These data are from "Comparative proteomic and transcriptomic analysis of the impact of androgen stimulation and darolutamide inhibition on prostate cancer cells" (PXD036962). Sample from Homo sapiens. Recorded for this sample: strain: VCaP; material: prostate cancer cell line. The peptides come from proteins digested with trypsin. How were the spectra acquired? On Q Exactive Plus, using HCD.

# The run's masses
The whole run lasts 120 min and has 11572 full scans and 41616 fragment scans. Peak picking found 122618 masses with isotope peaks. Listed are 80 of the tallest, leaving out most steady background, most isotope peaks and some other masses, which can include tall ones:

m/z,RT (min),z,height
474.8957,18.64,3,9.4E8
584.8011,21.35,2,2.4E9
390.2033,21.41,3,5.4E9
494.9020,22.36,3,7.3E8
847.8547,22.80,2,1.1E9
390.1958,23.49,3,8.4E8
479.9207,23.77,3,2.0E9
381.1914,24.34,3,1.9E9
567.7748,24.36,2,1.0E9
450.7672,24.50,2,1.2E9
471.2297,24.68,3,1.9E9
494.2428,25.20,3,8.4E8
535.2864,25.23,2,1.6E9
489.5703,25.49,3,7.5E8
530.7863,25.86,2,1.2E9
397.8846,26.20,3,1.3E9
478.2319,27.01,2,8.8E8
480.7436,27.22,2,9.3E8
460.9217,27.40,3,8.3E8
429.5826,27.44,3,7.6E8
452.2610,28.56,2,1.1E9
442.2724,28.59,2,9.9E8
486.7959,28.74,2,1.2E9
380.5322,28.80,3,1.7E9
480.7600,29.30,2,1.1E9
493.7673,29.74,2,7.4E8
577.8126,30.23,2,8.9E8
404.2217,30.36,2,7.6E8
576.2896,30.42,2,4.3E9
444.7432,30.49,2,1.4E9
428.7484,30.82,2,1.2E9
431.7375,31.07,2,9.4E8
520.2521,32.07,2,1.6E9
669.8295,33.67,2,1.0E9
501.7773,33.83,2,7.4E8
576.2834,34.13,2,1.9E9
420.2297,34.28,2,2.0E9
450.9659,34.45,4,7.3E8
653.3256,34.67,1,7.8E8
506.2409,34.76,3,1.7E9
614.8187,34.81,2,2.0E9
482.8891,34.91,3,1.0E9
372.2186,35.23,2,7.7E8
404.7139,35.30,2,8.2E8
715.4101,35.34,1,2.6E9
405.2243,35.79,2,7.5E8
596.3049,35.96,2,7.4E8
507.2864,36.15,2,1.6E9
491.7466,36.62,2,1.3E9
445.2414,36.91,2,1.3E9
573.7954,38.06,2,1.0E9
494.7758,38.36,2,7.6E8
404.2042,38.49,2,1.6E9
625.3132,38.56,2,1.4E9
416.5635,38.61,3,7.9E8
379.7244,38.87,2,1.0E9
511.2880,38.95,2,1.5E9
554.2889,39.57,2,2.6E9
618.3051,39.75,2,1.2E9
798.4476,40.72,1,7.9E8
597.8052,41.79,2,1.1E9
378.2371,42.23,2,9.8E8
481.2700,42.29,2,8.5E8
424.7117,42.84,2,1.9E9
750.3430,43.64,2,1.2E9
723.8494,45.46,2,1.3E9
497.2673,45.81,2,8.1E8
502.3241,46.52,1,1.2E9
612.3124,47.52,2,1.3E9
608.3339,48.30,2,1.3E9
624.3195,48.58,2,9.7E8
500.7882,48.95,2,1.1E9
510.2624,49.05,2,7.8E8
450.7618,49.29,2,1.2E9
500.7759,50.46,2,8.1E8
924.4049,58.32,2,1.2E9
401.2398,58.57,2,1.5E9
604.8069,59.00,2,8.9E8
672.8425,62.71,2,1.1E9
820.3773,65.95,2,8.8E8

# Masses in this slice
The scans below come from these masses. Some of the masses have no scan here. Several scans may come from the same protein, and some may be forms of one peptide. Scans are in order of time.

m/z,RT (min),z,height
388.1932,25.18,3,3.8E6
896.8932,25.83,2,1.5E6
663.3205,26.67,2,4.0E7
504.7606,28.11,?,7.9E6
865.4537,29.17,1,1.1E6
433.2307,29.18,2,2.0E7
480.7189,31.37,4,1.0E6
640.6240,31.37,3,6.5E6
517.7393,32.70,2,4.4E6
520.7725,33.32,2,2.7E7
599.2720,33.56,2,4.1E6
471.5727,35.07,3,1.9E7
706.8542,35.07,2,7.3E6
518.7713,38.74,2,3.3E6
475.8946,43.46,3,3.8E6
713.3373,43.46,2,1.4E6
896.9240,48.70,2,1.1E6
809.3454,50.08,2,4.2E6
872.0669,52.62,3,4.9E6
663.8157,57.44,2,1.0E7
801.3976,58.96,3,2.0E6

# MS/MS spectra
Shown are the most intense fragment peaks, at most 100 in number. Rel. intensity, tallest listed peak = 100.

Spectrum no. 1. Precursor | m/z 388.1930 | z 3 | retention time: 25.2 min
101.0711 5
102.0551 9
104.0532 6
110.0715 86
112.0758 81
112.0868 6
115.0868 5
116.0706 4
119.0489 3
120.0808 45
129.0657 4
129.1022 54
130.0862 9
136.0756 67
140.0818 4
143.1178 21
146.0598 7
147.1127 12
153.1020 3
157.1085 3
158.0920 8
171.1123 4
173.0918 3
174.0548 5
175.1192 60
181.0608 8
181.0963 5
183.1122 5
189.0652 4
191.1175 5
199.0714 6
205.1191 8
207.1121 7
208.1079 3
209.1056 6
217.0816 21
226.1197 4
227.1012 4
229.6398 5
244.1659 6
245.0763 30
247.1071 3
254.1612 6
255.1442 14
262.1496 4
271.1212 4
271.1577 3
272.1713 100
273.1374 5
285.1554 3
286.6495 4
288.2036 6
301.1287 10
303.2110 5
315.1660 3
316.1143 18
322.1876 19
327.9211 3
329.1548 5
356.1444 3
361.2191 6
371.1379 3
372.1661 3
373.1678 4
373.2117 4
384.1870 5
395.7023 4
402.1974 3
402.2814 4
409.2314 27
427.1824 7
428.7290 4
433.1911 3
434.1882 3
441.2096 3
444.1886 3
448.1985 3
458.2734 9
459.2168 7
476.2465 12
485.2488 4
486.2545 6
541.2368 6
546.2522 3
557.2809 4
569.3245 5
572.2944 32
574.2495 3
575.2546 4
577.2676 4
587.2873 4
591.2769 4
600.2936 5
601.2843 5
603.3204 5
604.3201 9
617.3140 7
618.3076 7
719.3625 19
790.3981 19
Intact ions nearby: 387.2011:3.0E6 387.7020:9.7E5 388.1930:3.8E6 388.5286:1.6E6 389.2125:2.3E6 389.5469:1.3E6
Peptide matches:
1. KDEAFYHPR (99%)
Source protein: PAX-interacting protein 1 (PAXIP1, Q6ZW49)
Ions assigned:
- imm. E, 102.0551
- imm. H, 110.0715
- imm. R-NH3, 112.0868
- imm. F, 120.0808
- imm. Y, 136.0756
- y_1-H2O, 157.1085
- y_1-NH3, 158.0920
- y_1, 175.1192
- y_3^2, 205.1191
- int DE-CO, 217.0816
- b_2-H2O, 226.1197
- b_2-NH3, 227.1012
- int DE, 245.0763
- y_2-H2O, 254.1612
- y_2-NH3, 255.1442
- y_2, 272.1713
- y_4^2, 286.6495
- int YH, 301.1287
- int DEA, 316.1143
- b_3-NH3, 356.1444
- b_3, 373.1678
- y_6^2, 395.7023
- y_3, 409.2314
- b_4-NH3, 427.1824
- int FYH, 448.1985
- y_4, 572.2944
- b_5-NH3, 574.2495
- b_5, 591.2769
- y_5, 719.3625
- y_6, 790.3981

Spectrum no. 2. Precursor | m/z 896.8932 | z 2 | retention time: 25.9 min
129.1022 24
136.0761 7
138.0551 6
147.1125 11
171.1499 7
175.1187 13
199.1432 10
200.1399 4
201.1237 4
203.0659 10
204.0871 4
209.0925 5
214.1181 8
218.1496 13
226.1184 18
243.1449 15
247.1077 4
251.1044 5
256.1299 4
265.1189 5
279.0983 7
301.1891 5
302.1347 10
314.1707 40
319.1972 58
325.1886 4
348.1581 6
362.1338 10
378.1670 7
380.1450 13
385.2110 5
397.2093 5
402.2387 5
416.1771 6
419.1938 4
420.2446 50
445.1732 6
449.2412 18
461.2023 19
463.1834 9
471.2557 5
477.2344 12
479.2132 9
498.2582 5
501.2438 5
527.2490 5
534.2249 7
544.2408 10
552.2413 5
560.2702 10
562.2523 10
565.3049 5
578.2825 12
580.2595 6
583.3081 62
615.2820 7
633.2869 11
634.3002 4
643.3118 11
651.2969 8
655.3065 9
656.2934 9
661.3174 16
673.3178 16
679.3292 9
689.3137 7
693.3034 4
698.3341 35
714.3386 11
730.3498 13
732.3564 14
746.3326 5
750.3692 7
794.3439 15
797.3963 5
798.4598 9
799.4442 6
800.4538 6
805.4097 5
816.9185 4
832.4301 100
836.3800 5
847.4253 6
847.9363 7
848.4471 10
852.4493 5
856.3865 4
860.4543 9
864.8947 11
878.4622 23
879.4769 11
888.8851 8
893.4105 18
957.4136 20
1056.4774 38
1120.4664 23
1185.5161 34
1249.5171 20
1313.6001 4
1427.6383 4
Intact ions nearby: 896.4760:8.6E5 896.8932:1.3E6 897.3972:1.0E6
Peptide matches:
1. SDVNKEYYTQNM(+15.99)ER (99%)
Source protein: Pre-mRNA-splicing factor RBM22 (RBM22, Q9NW64)
Ions assigned:
- imm. Y, 136.0761
- y_1, 175.1187
- b_2, 203.0659
- b_3, 302.1347
- b_4, 416.1771
- y_7^2, 479.2132
- y_4-CH4SO, 501.2438
- b_5-NH3, 527.2490
- b_6-H2O, 655.3065
- b_6-NH3, 656.2934
- b_6, 673.3178
- y_10^2, 689.3137
- y_5, 693.3034
- y_6-CH4SO, 730.3498
- y_11^2, 746.3326
- y_6, 794.3439
- b_7, 836.3800
- parent-CH4SO^2, 864.8947
- y_7-CH4SO, 893.4105
- y_7, 957.4136
- y_8-CH4SO, 1056.4774
- y_8, 1120.4664
- y_9-CH4SO, 1185.5161
- y_9, 1249.5171

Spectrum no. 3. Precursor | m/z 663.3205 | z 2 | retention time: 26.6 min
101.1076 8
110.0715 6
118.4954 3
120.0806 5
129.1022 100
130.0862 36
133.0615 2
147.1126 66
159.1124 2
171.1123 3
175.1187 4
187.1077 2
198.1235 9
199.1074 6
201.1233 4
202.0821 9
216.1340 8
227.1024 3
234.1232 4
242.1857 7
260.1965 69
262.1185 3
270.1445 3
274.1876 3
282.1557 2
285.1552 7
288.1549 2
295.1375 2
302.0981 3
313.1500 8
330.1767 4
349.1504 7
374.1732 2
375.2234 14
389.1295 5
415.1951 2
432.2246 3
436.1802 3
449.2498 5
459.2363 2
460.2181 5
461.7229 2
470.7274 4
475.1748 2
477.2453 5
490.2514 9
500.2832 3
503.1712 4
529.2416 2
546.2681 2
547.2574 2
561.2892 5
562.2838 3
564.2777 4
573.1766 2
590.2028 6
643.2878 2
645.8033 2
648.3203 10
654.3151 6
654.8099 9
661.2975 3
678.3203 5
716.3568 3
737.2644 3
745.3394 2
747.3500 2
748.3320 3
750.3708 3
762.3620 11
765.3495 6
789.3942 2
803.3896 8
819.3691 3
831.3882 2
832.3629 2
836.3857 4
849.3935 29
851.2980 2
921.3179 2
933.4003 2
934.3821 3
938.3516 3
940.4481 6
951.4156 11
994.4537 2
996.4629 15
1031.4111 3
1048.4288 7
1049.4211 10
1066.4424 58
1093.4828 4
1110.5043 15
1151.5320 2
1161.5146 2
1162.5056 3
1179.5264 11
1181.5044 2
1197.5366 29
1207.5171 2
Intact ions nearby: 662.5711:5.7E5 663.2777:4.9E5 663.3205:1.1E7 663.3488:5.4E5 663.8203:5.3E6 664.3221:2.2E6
Peptide matches:
1. KSNFSNSADDIK (99%)
Source protein: Chromobox protein homolog 5 (CBX5, P45973)
Ions assigned:
- a_1, 101.1076
- imm. F, 120.0806
- y_1-H2O, 129.1022
- y_1-NH3, 130.0862
- y_1, 147.1126
- b_2-H2O, 198.1235
- b_2-NH3, 199.1074
- int SN, 202.0821
- b_2, 216.1340
- int NF-CO, 234.1232
- y_2-H2O, 242.1857
- y_2, 260.1965
- int NF, 262.1185
- int ADD, 302.0981
- b_3-NH3, 313.1500
- b_3, 330.1767
- int SNF, 349.1504
- b_7-H2O^2, 374.1732
- y_3, 375.2234
- int SADD, 389.1295
- int SNFS, 436.1802
- a_4, 449.2498
- b_4-H2O, 459.2363
- b_4-NH3, 460.2181
- b_4, 477.2453
- y_4, 490.2514
- b_5-H2O, 546.2681
- y_5, 561.2892
- b_5, 564.2777
- y_6, 648.3203
- parent-H2O^2, 654.3151
- parent-NH3^2, 654.8099
- b_6-NH3, 661.2975
- b_6, 678.3203
- y_7-NH3, 745.3394
- b_7-NH3, 748.3320
- y_7, 762.3620
- b_7, 765.3495
- b_8-NH3, 819.3691
- y_8-H2O, 831.3882
- y_8-NH3, 832.3629
- b_8, 836.3857
- y_8, 849.3935
- b_9-H2O, 933.4003
- b_9-NH3, 934.3821
- b_9, 951.4156
- y_9, 996.4629
- b_10-H2O, 1048.4288
- b_10-NH3, 1049.4211
- b_10, 1066.4424
- y_10-NH3, 1093.4828
- y_10, 1110.5043
- a_11, 1151.5320
- b_11-H2O, 1161.5146
- b_11-NH3, 1162.5056
- b_11, 1179.5264
- y_11, 1197.5366

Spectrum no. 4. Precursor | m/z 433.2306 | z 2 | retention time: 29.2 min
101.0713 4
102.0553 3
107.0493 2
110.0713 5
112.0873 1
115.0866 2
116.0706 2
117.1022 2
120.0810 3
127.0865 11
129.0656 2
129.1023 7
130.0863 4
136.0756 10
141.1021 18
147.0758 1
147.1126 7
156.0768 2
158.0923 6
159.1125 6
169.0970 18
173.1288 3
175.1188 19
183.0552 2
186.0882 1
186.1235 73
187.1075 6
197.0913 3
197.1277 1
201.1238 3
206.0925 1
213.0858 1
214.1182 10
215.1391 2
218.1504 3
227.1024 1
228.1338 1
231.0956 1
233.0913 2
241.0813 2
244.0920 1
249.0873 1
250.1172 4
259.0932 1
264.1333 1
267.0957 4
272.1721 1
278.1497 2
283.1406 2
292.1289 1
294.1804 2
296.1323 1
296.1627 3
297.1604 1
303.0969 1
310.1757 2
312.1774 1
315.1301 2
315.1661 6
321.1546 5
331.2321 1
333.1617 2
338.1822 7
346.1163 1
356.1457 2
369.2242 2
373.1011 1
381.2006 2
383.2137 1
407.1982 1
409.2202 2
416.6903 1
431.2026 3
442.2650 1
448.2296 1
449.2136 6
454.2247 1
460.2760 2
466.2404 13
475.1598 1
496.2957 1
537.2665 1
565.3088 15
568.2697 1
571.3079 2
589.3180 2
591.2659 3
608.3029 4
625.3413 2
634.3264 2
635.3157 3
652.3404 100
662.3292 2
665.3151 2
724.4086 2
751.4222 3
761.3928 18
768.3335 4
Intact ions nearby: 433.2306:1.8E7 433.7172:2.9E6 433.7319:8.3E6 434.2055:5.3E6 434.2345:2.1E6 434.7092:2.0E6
Peptide matches:
1. NVSVQYR (99%)
Source protein: Condensin-2 complex subunit D3 (NCAPD3, P42695)
Ions assigned:
- imm. Q, 101.0713
- imm. R-NH3, 112.0873
- imm. Y, 136.0756
- y_1-NH3, 158.0923
- int VS-CO, 159.1125
- int VS-H2O, 169.0970
- y_1, 175.1188
- a_2, 186.1235
- int VS, 187.1075
- b_2-NH3, 197.0913
- b_2, 214.1182
- int VQ, 228.1338
- int QY-CO, 264.1333
- b_3-H2O, 283.1406
- int QY, 292.1289
- int SVQ, 315.1661
- y_2-NH3, 321.1546
- y_2, 338.1822
- y_3-H2O, 448.2296
- y_3-NH3, 449.2136
- y_3, 466.2404
- y_4, 565.3088
- y_5-H2O, 634.3264
- y_5-NH3, 635.3157
- y_5, 652.3404

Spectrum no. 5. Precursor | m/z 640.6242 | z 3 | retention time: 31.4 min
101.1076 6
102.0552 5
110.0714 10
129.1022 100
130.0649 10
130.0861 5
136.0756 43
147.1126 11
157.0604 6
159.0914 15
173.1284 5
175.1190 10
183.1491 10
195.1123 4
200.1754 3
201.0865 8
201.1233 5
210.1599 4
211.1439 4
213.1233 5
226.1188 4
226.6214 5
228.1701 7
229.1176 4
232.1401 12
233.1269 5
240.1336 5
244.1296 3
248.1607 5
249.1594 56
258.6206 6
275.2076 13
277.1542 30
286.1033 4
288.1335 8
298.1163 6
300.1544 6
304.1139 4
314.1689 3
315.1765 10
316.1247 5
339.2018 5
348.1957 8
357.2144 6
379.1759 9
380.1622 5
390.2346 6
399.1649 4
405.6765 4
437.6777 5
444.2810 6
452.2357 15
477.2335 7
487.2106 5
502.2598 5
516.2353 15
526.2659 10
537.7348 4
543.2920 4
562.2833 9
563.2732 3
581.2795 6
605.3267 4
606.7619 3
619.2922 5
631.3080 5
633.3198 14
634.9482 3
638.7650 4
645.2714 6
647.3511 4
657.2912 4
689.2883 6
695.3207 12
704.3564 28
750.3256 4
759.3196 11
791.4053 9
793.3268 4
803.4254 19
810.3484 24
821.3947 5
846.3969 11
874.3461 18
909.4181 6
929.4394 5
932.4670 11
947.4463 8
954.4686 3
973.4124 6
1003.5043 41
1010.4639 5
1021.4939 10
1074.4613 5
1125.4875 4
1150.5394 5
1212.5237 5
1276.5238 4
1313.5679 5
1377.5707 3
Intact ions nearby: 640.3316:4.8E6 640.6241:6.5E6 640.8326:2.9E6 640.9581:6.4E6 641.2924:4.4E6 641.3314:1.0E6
Peptide matches:
1. KVEWTSDTVDNEHM(+15.99)GR (99%)
Source protein: E3 ubiquitin-protein ligase PPP1R11 (PPP1R11, O60927)
Ions assigned:
- a_1, 101.1076
- imm. E, 102.0552
- imm. H, 110.0714
- imm. W, 159.0914
- y_1, 175.1190
- a_2, 200.1754
- b_2-H2O, 210.1599
- b_2-NH3, 211.1439
- y_4-CH4SO^2, 226.6214
- b_2, 228.1701
- y_2, 232.1401
- y_4^2, 258.6206
- int TSD-H2O, 286.1033
- int TSD, 304.1139
- y_3-CH4SO, 315.1765
- b_3-H2O, 339.2018
- b_3, 357.2144
- y_3, 379.1759
- y_6^2, 380.1622
- y_7-CH4SO^2, 405.6765
- y_7^2, 437.6777
- y_4-CH4SO, 452.2357
- y_8^2, 487.2106
- y_4, 516.2353
- b_4-NH3, 526.2659
- y_9^2, 537.7348
- b_4, 543.2920
- b_10^2, 581.2795
- y_11-CH4SO^2, 606.7619
- parent-CH4SO^3, 619.2922
- parent-NH3^3, 634.9482
- y_11^2, 638.7650
- y_5, 645.2714
- y_12-CH4SO^2, 657.2912
- y_12^2, 689.2883
- y_6-CH4SO, 695.3207
- y_6, 759.3196
- y_7-CH4SO, 810.3484
- b_7, 846.3969
- y_7, 874.3461
- y_8-CH4SO, 909.4181
- b_8-H2O, 929.4394
- b_8, 947.4463
- y_8, 973.4124
- y_9-CH4SO, 1010.4639
- y_9, 1074.4613
- y_10-CH4SO, 1125.4875
- y_11-CH4SO, 1212.5237
- y_11, 1276.5238
- y_12-CH4SO, 1313.5679
- y_12, 1377.5707
Further peaks fit a co-eluting peptide: YLAEVAAGDDKK (2+, m/z 640.33): y_1 147.1126, y_2 275.2076, b_2 277.1542, y_3 390.2346, b_4 477.2335, y_5 562.2833, y_6 633.3198, y_7 704.3564, y_8 803.4254, y_9 932.4670, y_10 1003.5043

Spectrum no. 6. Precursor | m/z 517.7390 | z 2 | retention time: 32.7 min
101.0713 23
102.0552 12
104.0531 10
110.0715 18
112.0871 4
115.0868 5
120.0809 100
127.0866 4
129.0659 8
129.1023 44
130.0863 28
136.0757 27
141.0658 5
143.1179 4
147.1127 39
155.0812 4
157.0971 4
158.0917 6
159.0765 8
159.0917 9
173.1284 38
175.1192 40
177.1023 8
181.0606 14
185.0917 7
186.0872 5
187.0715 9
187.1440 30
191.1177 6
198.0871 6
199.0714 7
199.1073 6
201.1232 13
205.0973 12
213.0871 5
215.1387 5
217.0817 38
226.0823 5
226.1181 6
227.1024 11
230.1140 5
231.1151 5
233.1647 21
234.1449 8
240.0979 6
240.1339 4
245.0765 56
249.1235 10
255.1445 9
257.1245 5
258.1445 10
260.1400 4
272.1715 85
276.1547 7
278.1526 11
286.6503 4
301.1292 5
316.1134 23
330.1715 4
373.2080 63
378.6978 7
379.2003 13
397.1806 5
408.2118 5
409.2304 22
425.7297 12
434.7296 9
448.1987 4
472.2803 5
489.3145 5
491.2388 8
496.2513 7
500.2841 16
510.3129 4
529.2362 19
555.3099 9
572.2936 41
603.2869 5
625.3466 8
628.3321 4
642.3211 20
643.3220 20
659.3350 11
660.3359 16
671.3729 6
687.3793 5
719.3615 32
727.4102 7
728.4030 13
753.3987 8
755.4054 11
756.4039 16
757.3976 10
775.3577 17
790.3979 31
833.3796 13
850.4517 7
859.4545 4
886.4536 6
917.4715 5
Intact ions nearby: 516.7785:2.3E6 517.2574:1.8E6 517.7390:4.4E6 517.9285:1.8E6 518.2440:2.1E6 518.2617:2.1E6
Compared with scan 1, this peptide measures about 128.09 Da lighter. The peaks in common include scan 1's y_1, y_2, y_3, y_4, y_4^2, y_5 and y_6. Shifted by that mass: that scan's b_3 to 245.0765 (b_2 here).
Peptide matches:
1. DEAFYHPR (99%)
Source protein: PAX-interacting protein 1 (PAXIP1, Q6ZW49)
Ions assigned:
- imm. E, 102.0552
- imm. H, 110.0715
- imm. R-NH3, 112.0871
- imm. F, 120.0809
- imm. Y, 136.0757
- y_1-NH3, 158.0917
- y_1, 175.1192
- a_2, 217.0817
- b_2, 245.0765
- y_2-NH3, 255.1445
- y_2, 272.1715
- y_4^2, 286.6503
- b_3, 316.1134
- y_3, 409.2304
- int FYH, 448.1987
- y_4, 572.2936
- y_5, 719.3615
- y_6, 790.3979

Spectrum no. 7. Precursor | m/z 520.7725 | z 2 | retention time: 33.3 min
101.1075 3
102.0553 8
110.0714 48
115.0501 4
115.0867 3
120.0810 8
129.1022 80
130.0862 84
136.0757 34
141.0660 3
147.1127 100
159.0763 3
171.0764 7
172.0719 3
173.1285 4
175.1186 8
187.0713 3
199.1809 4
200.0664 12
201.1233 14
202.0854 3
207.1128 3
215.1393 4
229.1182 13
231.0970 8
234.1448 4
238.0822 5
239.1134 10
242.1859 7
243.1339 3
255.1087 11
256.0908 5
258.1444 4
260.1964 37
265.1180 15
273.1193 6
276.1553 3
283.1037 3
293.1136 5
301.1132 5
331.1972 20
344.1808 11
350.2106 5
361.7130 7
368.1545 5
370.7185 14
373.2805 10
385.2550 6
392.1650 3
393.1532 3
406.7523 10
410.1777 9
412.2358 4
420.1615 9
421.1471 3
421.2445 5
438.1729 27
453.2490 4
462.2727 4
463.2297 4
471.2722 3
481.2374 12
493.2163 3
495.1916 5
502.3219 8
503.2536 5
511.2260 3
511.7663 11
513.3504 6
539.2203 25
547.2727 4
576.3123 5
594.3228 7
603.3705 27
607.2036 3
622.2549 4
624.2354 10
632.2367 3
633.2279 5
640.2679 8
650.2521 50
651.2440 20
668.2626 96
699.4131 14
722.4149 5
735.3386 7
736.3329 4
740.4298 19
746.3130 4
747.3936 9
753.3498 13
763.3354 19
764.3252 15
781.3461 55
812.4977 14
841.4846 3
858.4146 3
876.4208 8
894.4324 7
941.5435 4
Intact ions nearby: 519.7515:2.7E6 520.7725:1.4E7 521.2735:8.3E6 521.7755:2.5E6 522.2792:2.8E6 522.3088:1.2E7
Peptide matches:
1. (+27.99)-GNTHTEILK (90%)
Source protein: Alpha-1-antiproteinase (SERPINA1, P34955, Bos taurus), a common contaminant
Ions assigned:
- imm. K, 101.1075
- imm. E, 102.0553
- imm. H, 110.0714
- y_1-H2O, 129.1022
- y_1-NH3, 130.0862
- y_1, 147.1127
- a_2, 172.0719
- b_2, 200.0664
- int EI-CO, 215.1393
- int TE, 231.0970
- int TH, 239.1134
- y_2-H2O, 242.1859
- int EI, 243.1339
- y_2, 260.1964
- a_3, 273.1193
- b_3-H2O, 283.1037
- b_3, 301.1132
- int TEI, 344.1808
- y_6-H2O^2, 361.7130
- int HTE, 368.1545
- y_6^2, 370.7185
- y_3, 373.2805
- a_4, 410.1777
- y_7-H2O^2, 412.2358
- b_4-H2O, 420.1615
- b_4-NH3, 421.1471
- y_7^2, 421.2445
- b_4, 438.1729
- int HTEI, 481.2374
- y_4, 502.3219
- a_5, 511.2260
- parent-H2O^2, 511.7663
- b_5, 539.2203
- y_5, 603.3705
- a_6, 640.2679
- b_6-H2O, 650.2521
- b_6, 668.2626
- y_6-H2O, 722.4149
- y_6, 740.4298
- a_7, 753.3498
- b_7-H2O, 763.3354
- b_7-NH3, 764.3252
- b_7, 781.3461
- y_7, 841.4846
- b_8-H2O, 876.4208
- b_8, 894.4324

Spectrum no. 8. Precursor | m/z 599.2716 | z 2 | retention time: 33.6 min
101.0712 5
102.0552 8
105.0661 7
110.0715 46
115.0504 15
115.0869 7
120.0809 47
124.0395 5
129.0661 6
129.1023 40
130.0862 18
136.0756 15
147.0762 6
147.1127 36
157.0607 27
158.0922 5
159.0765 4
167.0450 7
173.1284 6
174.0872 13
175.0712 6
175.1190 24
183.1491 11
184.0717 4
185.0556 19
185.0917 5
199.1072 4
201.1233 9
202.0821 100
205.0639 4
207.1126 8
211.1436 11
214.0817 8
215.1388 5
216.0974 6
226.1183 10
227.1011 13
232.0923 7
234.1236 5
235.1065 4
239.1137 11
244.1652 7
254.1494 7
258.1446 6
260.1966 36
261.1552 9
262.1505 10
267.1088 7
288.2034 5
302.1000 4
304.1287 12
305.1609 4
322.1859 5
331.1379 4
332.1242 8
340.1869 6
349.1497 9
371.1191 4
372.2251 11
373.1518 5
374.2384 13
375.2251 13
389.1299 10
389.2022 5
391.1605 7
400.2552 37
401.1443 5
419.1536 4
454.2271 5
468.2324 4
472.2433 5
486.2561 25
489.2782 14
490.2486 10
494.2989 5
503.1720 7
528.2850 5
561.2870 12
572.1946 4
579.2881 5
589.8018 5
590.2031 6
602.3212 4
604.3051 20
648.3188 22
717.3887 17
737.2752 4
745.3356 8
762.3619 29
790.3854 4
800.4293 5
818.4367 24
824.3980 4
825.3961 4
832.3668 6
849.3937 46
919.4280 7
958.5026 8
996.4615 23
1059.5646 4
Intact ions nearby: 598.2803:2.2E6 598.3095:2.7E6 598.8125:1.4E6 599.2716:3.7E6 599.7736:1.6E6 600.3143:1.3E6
Compared with scan 3, the neutral mass is about 128.10 Da lighter. The peaks in common include that scan's y_2, y_3, y_4, y_5, y_6, y_7, y_8 and y_9. Shifted by that mass: scan 3's b_3 to 202.0821 (b_2 here), b_4 to 349.1497 (b_3 here).
Peptide matches:
1. SNFSNSADDIK (99%)
Source protein: Chromobox protein homolog 5 (CBX5, P45973)
Ions assigned:
- imm. F, 120.0809
- y_1-H2O, 129.1023
- y_1-NH3, 130.0862
- y_1, 147.1127
- a_2, 174.0872
- b_2-H2O, 184.0717
- b_2-NH3, 185.0556
- b_2, 202.0821
- y_2, 260.1966
- int ADD, 302.1000
- b_3-H2O, 331.1379
- b_3-NH3, 332.1242
- b_3, 349.1497
- y_3, 375.2251
- int SADD, 389.1299
- b_4-NH3, 419.1536
- y_4-H2O, 472.2433
- y_4, 490.2486
- y_5, 561.2870
- y_6, 648.3188
- y_7-NH3, 745.3356
- y_7, 762.3619
- y_8-NH3, 832.3668
- y_8, 849.3937
- y_9, 996.4615

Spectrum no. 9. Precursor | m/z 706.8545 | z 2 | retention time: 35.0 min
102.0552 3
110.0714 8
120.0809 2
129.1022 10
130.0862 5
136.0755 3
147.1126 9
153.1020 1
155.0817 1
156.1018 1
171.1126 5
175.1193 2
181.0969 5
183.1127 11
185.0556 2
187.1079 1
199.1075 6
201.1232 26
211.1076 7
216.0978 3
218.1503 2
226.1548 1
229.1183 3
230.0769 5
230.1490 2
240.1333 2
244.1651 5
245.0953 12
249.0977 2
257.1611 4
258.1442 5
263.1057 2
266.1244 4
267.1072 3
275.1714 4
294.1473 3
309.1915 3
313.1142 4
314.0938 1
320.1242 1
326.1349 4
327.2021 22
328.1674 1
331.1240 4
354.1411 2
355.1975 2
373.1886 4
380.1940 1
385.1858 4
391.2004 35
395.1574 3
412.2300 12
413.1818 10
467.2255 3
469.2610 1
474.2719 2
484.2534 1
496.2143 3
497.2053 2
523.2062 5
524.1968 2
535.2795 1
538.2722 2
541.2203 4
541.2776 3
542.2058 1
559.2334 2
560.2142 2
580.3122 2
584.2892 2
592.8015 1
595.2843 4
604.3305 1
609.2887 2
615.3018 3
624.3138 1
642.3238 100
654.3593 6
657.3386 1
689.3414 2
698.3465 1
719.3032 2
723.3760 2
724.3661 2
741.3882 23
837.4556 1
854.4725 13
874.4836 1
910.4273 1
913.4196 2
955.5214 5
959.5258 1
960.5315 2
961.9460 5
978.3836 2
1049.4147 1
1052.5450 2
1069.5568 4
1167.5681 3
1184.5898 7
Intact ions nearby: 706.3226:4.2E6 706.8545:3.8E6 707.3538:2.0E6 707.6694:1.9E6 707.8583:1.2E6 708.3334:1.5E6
Peptide matches:
1. EVDNTLSLEHQK (99%)
Source protein: Condensin-2 complex subunit D3 (NCAPD3, P42695)
Ions assigned:
- a_1, 102.0552
- imm. H, 110.0714
- y_1-H2O, 129.1022
- y_1-NH3, 130.0862
- y_1, 147.1126
- a_2, 201.1232
- b_2-H2O, 211.1076
- int NT, 216.0978
- b_2, 229.1183
- int DN, 230.0769
- int EH-H2O, 249.0977
- y_2-H2O, 257.1611
- y_2-NH3, 258.1442
- int HQ, 266.1244
- int EH, 267.1072
- y_2, 275.1714
- int DNT-H2O, 313.1142
- b_3-H2O, 326.1349
- int DNT, 331.1240
- int LEH, 380.1940
- y_3, 412.2300
- int SLEH, 467.2255
- y_8-H2O^2, 469.2610
- y_9^2, 535.2795
- b_5-H2O, 541.2203
- y_4, 541.2776
- b_5-NH3, 542.2058
- b_5, 559.2334
- y_10-NH3^2, 584.2892
- y_10^2, 592.8015
- y_5, 654.3593
- parent-NH3^2, 698.3465
- y_6-H2O, 723.3760
- y_6-NH3, 724.3661
- y_6, 741.3882
- y_7, 854.4725
- y_8, 955.5214
- y_9-NH3, 1052.5450
- y_9, 1069.5568
- y_10-NH3, 1167.5681
- y_10, 1184.5898

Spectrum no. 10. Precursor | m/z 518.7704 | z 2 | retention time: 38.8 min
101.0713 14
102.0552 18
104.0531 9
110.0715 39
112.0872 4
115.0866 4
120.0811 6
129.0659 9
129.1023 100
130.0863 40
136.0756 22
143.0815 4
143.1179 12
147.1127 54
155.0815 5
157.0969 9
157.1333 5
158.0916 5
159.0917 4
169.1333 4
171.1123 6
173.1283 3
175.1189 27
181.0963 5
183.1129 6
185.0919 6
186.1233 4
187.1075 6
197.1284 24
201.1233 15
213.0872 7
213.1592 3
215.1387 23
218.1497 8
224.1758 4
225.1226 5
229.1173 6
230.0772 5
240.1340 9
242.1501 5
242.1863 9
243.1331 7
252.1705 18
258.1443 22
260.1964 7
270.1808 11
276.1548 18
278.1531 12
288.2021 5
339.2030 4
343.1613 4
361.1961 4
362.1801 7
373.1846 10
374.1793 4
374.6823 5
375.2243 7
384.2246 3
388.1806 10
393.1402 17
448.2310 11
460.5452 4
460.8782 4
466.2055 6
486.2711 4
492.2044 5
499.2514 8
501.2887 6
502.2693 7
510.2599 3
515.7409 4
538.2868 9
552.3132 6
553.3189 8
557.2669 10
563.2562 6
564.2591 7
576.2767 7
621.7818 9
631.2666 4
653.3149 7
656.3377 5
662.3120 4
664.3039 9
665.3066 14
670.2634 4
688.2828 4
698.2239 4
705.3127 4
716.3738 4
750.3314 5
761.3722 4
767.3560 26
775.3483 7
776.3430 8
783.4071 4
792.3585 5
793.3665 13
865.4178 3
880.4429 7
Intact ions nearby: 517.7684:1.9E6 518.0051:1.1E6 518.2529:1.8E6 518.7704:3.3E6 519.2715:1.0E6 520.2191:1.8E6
Peptide matches:
1. (+27.99)-KINDYVEK (90%)
Source protein: Alpha-1-antiproteinase (SERPINA1, P34955, Bos taurus), a common contaminant
Ions assigned:
- imm. E, 102.0552
- a_1, 129.1023
- y_1-NH3, 130.0863
- imm. Y, 136.0756
- y_1, 147.1127
- b_1, 157.0969
- a_2, 242.1863
- b_2-H2O, 252.1705
- y_2-H2O, 258.1443
- b_2, 270.1808
- y_2, 276.1548
- int IND, 343.1613
- y_3, 375.2243
- b_3, 384.2246
- int NDY, 393.1402
- b_4, 499.2514
- parent-NH3^2, 510.2599
- y_4, 538.2868
- y_5, 653.3149
- b_5, 662.3120
- y_6-NH3, 750.3314
- y_6, 767.3560
- y_7, 880.4429

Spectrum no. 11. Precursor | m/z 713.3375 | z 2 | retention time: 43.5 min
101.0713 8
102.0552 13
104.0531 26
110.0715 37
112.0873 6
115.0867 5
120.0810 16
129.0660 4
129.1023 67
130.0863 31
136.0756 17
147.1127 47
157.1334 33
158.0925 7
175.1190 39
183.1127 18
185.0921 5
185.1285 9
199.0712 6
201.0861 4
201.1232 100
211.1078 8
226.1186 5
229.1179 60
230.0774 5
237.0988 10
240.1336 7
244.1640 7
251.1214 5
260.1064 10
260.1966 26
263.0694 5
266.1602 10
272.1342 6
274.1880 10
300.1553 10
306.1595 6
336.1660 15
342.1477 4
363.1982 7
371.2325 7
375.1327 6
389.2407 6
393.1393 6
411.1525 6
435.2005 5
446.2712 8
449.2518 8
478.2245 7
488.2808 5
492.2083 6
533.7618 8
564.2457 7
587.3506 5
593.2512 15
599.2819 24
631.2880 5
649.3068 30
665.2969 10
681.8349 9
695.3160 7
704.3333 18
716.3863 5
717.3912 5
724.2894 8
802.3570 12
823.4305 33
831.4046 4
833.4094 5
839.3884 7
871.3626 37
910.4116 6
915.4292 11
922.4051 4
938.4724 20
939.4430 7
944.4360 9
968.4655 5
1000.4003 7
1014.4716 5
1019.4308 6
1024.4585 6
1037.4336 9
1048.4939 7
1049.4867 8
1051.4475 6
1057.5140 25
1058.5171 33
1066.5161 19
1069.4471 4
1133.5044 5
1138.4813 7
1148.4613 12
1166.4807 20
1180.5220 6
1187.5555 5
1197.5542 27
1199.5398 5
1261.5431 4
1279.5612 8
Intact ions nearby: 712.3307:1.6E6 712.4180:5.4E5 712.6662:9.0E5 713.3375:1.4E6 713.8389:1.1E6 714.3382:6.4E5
Peptide matches:
1. EVMQDYRDELK (98%)
Source protein: Condensin-2 complex subunit D3 (NCAPD3, P42695)
Ions assigned:
- imm. Q, 101.0713
- a_1, 102.0552
- imm. M, 104.0531
- imm. R-NH3, 112.0873
- y_1-H2O, 129.1023
- y_1-NH3, 130.0863
- imm. Y, 136.0756
- y_1, 147.1127
- a_2, 201.1232
- b_2-H2O, 211.1078
- b_2, 229.1179
- int MQ, 260.1064
- y_2, 260.1966
- int RD, 272.1342
- b_3-H2O, 342.1477
- y_3-H2O, 371.2325
- int MQD, 375.1327
- y_3, 389.2407
- int DYR, 435.2005
- y_8^2, 533.7618
- y_9^2, 599.2819
- parent-H2O^2, 704.3333
- y_6, 823.4305
- b_7, 922.4051
- b_8-H2O, 1019.4308
- b_8, 1037.4336
- y_8-NH3, 1049.4867
- y_8, 1066.5161
- a_9, 1138.4813
- b_9-H2O, 1148.4613
- b_9, 1166.4807
- y_9-NH3, 1180.5220
- y_9, 1197.5542
- b_10-H2O, 1261.5431
- b_10, 1279.5612
Further peaks fit a co-eluting peptide: ALDM(+15.99)SYDHKPEDEVELAR (3+, m/z 712.00): y_1 175.1190, b_2 185.1285, b_3 300.1553, y_4 488.2808, y_5 587.3506, y_9 1057.5140

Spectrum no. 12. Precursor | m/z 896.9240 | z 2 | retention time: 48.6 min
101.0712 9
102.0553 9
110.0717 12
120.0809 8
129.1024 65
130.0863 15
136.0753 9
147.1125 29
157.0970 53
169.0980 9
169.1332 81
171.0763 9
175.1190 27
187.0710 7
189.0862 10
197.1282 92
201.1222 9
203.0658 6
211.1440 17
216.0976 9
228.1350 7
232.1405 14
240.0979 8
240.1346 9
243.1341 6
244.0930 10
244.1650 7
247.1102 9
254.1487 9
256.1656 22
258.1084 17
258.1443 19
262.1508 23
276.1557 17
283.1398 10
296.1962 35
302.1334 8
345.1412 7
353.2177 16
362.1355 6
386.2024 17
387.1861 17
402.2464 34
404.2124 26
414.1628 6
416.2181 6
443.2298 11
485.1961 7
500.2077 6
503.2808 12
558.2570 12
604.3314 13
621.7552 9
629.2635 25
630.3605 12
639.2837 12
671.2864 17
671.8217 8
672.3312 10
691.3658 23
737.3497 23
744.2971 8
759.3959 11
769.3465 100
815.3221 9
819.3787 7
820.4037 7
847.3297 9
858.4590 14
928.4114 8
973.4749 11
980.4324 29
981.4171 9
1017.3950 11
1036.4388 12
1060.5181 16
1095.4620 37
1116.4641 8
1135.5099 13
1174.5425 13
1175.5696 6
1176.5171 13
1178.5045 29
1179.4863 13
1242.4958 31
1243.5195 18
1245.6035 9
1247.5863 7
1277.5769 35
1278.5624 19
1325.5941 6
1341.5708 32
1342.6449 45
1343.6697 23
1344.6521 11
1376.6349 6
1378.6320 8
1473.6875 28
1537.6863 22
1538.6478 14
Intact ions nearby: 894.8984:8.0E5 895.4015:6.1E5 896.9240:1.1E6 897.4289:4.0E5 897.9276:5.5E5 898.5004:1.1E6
Peptide matches:
1. GVVPVVM(+15.99)DC(+57.02)ESTVQEK (99%)
Source protein: Condensin-2 complex subunit D3 (NCAPD3, P42695)
Ions assigned:
- imm. Q, 101.0712
- imm. E, 102.0553
- a_2, 129.1024
- y_1-NH3, 130.0863
- y_1, 147.1125
- b_2, 157.0970
- b_3, 256.1656
- y_2-H2O, 258.1443
- y_2, 276.1557
- int VVP, 296.1962
- b_4, 353.2177
- int VM(+15.99)D, 362.1355
- y_3-H2O, 386.2024
- y_3-NH3, 387.1861
- y_3, 404.2124
- int PVVM(+15.99), 443.2298
- y_4, 503.2808
- int PVVM(+15.99)D, 558.2570
- y_5, 604.3314
- y_10^2, 621.7552
- y_11-CH4SO^2, 639.2837
- y_11^2, 671.2864
- y_6, 691.3658
- y_13-CH4SO^2, 737.3497
- y_13^2, 769.3465
- y_7, 820.4037
- y_8, 980.4324
- y_9, 1095.4620
- y_10-CH4SO, 1178.5045
- y_10, 1242.4958
- y_11, 1341.5708
- y_12-CH4SO, 1376.6349
- y_13-CH4SO, 1473.6875
- y_13, 1537.6863
Further peaks fit a co-eluting peptide: TSSSSPANSDVEIDGIGR (2+, m/z 896.42): y_1 175.1190, b_2 189.0862, y_2 232.1405, y_4 402.2464, y_6 630.3605, y_7 759.3959, y_12 1245.6035

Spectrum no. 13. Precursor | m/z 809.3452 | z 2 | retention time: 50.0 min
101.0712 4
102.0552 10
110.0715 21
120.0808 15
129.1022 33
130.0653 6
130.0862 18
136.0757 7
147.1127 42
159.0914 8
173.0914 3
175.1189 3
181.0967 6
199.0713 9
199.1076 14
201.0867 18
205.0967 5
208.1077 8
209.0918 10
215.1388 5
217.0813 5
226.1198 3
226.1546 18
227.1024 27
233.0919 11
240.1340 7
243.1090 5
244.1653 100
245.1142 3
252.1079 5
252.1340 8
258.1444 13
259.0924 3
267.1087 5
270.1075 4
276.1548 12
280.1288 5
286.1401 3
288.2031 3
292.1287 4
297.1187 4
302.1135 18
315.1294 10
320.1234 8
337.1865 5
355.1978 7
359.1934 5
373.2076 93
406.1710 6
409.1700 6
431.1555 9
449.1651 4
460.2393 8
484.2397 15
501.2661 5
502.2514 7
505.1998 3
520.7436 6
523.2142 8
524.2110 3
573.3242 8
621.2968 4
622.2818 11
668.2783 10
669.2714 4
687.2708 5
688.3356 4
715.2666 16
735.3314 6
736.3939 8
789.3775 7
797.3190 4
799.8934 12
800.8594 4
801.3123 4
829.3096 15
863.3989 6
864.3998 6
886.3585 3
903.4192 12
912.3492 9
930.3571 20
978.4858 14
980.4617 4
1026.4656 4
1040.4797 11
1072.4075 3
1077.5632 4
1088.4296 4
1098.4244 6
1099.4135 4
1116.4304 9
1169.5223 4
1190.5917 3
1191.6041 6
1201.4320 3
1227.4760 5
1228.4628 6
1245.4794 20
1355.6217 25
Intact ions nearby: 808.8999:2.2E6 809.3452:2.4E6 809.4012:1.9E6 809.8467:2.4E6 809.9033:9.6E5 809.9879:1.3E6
Peptide matches:
1. (+27.99)-GFSEEHNTWEPEK (85%)
Source protein: Chromobox protein homolog 5 (CBX5, P45973)
Ions assigned:
- imm. E, 102.0552
- imm. H, 110.0715
- imm. F, 120.0808
- y_1-H2O, 129.1022
- y_1-NH3, 130.0862
- y_1, 147.1127
- imm. W, 159.0914
- int SE-H2O, 199.0713
- int EP-CO, 199.1076
- a_2, 205.0967
- int EP-H2O, 209.0918
- int SE, 217.0813
- int EP, 227.1024
- b_2, 233.0919
- int HN, 252.1079
- y_2-H2O, 258.1444
- int EE, 259.0924
- int EH, 267.1087
- y_2, 276.1548
- a_3, 292.1287
- b_3-H2O, 302.1135
- b_3, 320.1234
- y_3-H2O, 355.1978
- y_3, 373.2076
- b_4-H2O, 431.1555
- b_4, 449.1651
- y_4-H2O, 484.2397
- y_4, 502.2514
- y_8^2, 520.7436
- a_6, 687.2708
- y_5, 688.3356
- b_6, 715.2666
- y_6, 789.3775
- a_7, 801.3123
- b_7, 829.3096
- y_7, 903.4192
- b_8-H2O, 912.3492
- b_8, 930.3571
- y_8, 1040.4797
- b_9-H2O, 1098.4244
- b_9-NH3, 1099.4135
- b_9, 1116.4304
- y_9, 1169.5223
- b_10-H2O, 1227.4760
- b_10-NH3, 1228.4628
- b_10, 1245.4794

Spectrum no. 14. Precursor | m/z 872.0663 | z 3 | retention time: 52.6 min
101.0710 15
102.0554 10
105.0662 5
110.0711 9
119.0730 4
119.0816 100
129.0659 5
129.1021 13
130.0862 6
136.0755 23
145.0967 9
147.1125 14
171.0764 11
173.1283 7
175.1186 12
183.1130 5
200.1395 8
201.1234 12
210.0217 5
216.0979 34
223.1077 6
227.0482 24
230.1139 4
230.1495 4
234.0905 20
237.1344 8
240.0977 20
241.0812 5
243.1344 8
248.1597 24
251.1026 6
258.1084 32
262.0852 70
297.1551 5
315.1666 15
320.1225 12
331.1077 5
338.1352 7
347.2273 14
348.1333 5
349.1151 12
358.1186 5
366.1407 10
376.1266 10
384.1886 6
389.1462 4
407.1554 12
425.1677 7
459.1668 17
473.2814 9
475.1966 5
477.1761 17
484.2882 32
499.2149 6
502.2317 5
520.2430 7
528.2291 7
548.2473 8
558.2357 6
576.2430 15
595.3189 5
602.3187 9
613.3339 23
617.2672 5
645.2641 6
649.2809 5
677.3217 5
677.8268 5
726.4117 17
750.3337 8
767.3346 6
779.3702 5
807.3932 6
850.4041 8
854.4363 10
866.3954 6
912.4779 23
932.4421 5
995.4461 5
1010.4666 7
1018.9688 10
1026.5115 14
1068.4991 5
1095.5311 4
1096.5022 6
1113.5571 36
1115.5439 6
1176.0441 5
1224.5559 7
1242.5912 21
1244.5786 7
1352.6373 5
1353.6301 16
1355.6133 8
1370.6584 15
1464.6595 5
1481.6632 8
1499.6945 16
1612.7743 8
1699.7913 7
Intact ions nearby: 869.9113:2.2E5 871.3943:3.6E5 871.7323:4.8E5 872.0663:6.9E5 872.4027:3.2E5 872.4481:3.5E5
Peptide matches:
1. TC(+57.02)SQVSSYSLEQESNGEIEHVTK at M+2 (99%)
Source protein: Condensin-2 complex subunit D3 (NCAPD3, P42695)
Ions assigned:
- imm. Q, 101.0710
- imm. E, 102.0554
- imm. H, 110.0711
- y_1-H2O, 129.1021
- y_1-NH3, 130.0862
- imm. Y, 136.0755
- y_1, 147.1125
- int SL-CO, 173.1283
- int SL-H2O, 183.1130
- int SL, 201.1234
- int SQ, 216.0979
- int SY-CO, 223.1077
- int EQ-CO, 230.1139
- y_2-H2O, 230.1495
- a_2, 234.0905
- int HV, 237.1344
- int EQ-H2O, 240.0977
- int LE, 243.1344
- y_2, 248.1597
- int SY, 251.1026
- int EQ, 258.1084
- b_2, 262.0852
- int SQV-H2O, 297.1551
- int SQV, 315.1666
- int SSY-H2O, 320.1225
- b_3-H2O, 331.1077
- int SSY, 338.1352
- y_3, 347.2273
- b_3, 349.1151
- int C(+57.02)SQ-H2O, 358.1186
- int C(+57.02)SQ, 376.1266
- int SSYS, 425.1677
- b_4-H2O, 459.1668
- int C(+57.02)SQV, 475.1966
- b_4, 477.1761
- y_4, 484.2882
- a_5, 548.2473
- b_5-H2O, 558.2357
- b_5, 576.2430
- y_5-H2O, 595.3189
- y_5, 613.3339
- b_6-H2O, 645.2641
- y_12-NH3^2, 677.3217
- y_12-NH3^2+i, 677.8268
- y_6, 726.4117
- y_15^2, 850.4041
- y_8, 912.4779
- y_18-NH3^2, 1010.4666
- y_18^2, 1018.9688
- y_9, 1026.5115
- y_19^2, 1068.4991
- y_10-H2O, 1095.5311
- y_10, 1113.5571
- y_21^2, 1176.0441
- y_11, 1242.5912
- y_12-H2O, 1352.6373
- y_12-NH3, 1353.6301
- y_12, 1370.6584
- y_13-H2O, 1481.6632
- y_13, 1499.6945
- y_14, 1612.7743
- y_15, 1699.7913

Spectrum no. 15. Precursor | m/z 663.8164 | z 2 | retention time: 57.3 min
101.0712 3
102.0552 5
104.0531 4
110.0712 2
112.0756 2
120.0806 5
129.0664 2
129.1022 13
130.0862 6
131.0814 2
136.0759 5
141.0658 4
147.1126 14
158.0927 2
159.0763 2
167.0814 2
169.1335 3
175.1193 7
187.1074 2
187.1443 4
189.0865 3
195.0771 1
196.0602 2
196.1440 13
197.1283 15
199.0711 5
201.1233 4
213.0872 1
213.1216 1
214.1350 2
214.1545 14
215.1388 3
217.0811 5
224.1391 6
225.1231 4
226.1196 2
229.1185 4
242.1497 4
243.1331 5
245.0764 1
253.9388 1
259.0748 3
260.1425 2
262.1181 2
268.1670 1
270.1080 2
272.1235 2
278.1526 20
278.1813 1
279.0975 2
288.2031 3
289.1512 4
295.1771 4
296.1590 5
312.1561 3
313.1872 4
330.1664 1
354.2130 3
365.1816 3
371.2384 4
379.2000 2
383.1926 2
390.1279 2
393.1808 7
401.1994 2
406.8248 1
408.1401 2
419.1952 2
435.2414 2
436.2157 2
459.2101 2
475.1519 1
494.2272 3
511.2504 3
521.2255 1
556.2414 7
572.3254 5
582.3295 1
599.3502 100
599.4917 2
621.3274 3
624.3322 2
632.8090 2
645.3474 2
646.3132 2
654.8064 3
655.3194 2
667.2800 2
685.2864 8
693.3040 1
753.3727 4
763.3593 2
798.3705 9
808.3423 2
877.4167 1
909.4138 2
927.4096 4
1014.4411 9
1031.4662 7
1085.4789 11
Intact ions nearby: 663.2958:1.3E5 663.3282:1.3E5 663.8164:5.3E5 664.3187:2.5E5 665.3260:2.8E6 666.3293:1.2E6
Peptide matches:
1. QLASELEYDMK (99%)
Source protein: Condensin-2 complex subunit D3 (NCAPD3, P42695)
Ions assigned:
- a_1, 101.0712
- imm. E, 102.0552
- imm. M, 104.0531
- y_1-H2O, 129.1022
- y_1-NH3, 130.0862
- imm. Y, 136.0759
- y_1, 147.1126
- a_2, 214.1545
- b_2-H2O, 224.1391
- b_2-NH3, 225.1231
- b_2, 242.1497
- y_2-H2O, 260.1425
- y_2, 278.1526
- b_3-H2O, 295.1771
- b_3-NH3, 296.1590
- int SEL-H2O, 312.1561
- b_3, 313.1872
- int SEL, 330.1664
- b_4-NH3, 383.1926
- int EYD-H2O, 390.1279
- y_3, 393.1808
- int LASE, 401.1994
- int EYD, 408.1401
- int SELE, 459.2101
- b_5-H2O, 511.2504
- int LEYD, 521.2255
- y_4, 556.2414
- b_6-H2O, 624.3322
- parent-H2O^2, 654.8064
- y_5-H2O, 667.2800
- y_5, 685.2864
- b_7-H2O, 753.3727
- y_6, 798.3705
- y_7, 927.4096
- y_8, 1014.4411
- b_9-H2O, 1031.4662
- y_9, 1085.4789

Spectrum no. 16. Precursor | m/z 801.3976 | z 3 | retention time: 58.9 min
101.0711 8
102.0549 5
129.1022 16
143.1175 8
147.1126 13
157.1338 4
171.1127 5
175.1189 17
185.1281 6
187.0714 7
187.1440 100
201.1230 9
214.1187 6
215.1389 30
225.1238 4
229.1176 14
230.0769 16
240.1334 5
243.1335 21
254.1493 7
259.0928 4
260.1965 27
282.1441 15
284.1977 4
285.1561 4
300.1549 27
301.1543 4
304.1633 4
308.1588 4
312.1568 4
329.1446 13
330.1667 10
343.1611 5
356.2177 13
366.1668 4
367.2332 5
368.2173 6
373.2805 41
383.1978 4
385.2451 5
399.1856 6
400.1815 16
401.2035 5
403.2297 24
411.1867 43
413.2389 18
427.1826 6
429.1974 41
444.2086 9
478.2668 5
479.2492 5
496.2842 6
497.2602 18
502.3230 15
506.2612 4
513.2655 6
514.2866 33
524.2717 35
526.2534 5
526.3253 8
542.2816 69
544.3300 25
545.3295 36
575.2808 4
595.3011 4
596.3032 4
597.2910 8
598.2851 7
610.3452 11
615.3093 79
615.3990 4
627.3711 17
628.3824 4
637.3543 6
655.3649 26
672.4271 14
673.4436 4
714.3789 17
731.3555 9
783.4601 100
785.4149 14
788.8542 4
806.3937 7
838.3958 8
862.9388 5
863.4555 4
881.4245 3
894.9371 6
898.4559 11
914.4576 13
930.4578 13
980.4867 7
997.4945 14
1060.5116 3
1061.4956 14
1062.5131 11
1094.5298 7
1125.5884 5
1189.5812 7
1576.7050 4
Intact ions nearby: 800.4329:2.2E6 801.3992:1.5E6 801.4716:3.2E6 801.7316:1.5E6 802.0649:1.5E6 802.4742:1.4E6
Peptide matches:
1. TLDNVAIVEEEKM(+15.99)EAVPDVER (99%)
Source protein: (E3-independent) E2 ubiquitin-conjugating enzyme (UBE2O, Q9C0C9)
Ions assigned:
- imm. E, 102.0549
- y_1, 175.1189
- a_2, 187.1440
- b_2, 215.1389
- int EAV-H2O, 282.1441
- int VAI, 284.1977
- int NVA, 285.1561
- int EAV, 300.1549
- y_2, 304.1633
- y_5^2, 308.1588
- b_3-H2O, 312.1568
- int DNV, 329.1446
- b_3, 330.1667
- int LDN, 343.1611
- int DNVA, 400.1815
- y_3, 403.2297
- int AIVE, 413.2389
- b_4-NH3, 427.1826
- b_4, 444.2086
- b_5-NH3, 526.2534
- y_10^2, 595.3011
- b_6-H2O, 596.3032
- b_6-NH3, 597.2910
- y_5-NH3, 598.2851
- y_5, 615.3093
- y_6, 714.3789
- y_7, 785.4149
- y_13^2, 788.8542
- y_14-CH4SO^2, 806.3937
- y_14^2, 838.3958
- y_15-CH4SO^2, 862.9388
- y_15^2, 894.9371
- y_16-CH4SO^2, 898.4559
- y_8, 914.4576
- y_16^2, 930.4578
- y_9-CH4SO, 997.4945
- y_9, 1061.4956
- y_19^2, 1094.5298
- y_10-CH4SO, 1125.5884
- y_10, 1189.5812
- y_13, 1576.7050

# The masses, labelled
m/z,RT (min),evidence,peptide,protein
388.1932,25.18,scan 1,KDEAFYHPR,PAXIP1
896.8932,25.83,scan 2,SDVNKEYYTQNM(+15.99)ER,RBM22
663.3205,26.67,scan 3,KSNFSNSADDIK,CBX5
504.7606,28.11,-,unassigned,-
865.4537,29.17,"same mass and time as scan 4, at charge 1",NVSVQYR,NCAPD3
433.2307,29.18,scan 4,NVSVQYR,NCAPD3
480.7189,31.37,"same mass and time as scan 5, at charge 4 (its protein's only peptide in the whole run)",KVEWTSDTVDNEHM(+15.99)GR,PPP1R11 (rests on one peptide)
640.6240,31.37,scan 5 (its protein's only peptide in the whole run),KVEWTSDTVDNEHM(+15.99)GR,PPP1R11 (rests on one peptide)
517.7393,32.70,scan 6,DEAFYHPR,PAXIP1
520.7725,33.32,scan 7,(+27.99)-GNTHTEILK,"SERPINA1 of Bos taurus, a contaminant"
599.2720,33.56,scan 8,SNFSNSADDIK,CBX5
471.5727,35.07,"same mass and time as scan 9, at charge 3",EVDNTLSLEHQK,NCAPD3
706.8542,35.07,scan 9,EVDNTLSLEHQK,NCAPD3
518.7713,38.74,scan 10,(+27.99)-KINDYVEK,"SERPINA1 of Bos taurus, a contaminant"
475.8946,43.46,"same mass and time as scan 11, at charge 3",EVMQDYRDELK,NCAPD3
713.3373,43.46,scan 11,EVMQDYRDELK,NCAPD3
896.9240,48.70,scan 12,GVVPVVM(+15.99)DC(+57.02)ESTVQEK,NCAPD3
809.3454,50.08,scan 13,(+27.99)-GFSEEHNTWEPEK,CBX5
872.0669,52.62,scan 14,TC(+57.02)SQVSSYSLEQESNGEIEHVTK at M+2,NCAPD3
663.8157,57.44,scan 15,QLASELEYDMK,NCAPD3
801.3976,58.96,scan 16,TLDNVAIVEEEKM(+15.99)EAVPDVER,UBE2O

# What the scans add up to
- Scans 1 and 6: 2 peptides of PAX-interacting protein 1 (PAXIP1, Q6ZW49). These scans cover residues 176-184 of its 1069 residues.
- Scans 3, 8 and 13: 3 peptides of Chromobox protein homolog 5 (CBX5, P45973). These scans cover residues 43-55 and 91-102 of its 191 residues.
- Scans 4, 9, 11, 12, 14 and 15: 6 peptides of Condensin-2 complex subunit D3 (NCAPD3, P42695). These scans cover residues 104-110, 426-437, 623-638, 1229-1239, 1247-1257 and 1388-1410 of its 1498 residues.
- Scans 7 and 10: 2 peptides of Alpha-1-antiproteinase (SERPINA1, P34955, Bos taurus), a common contaminant. These scans cover residues 92-100 and 178-185 of its 416 residues.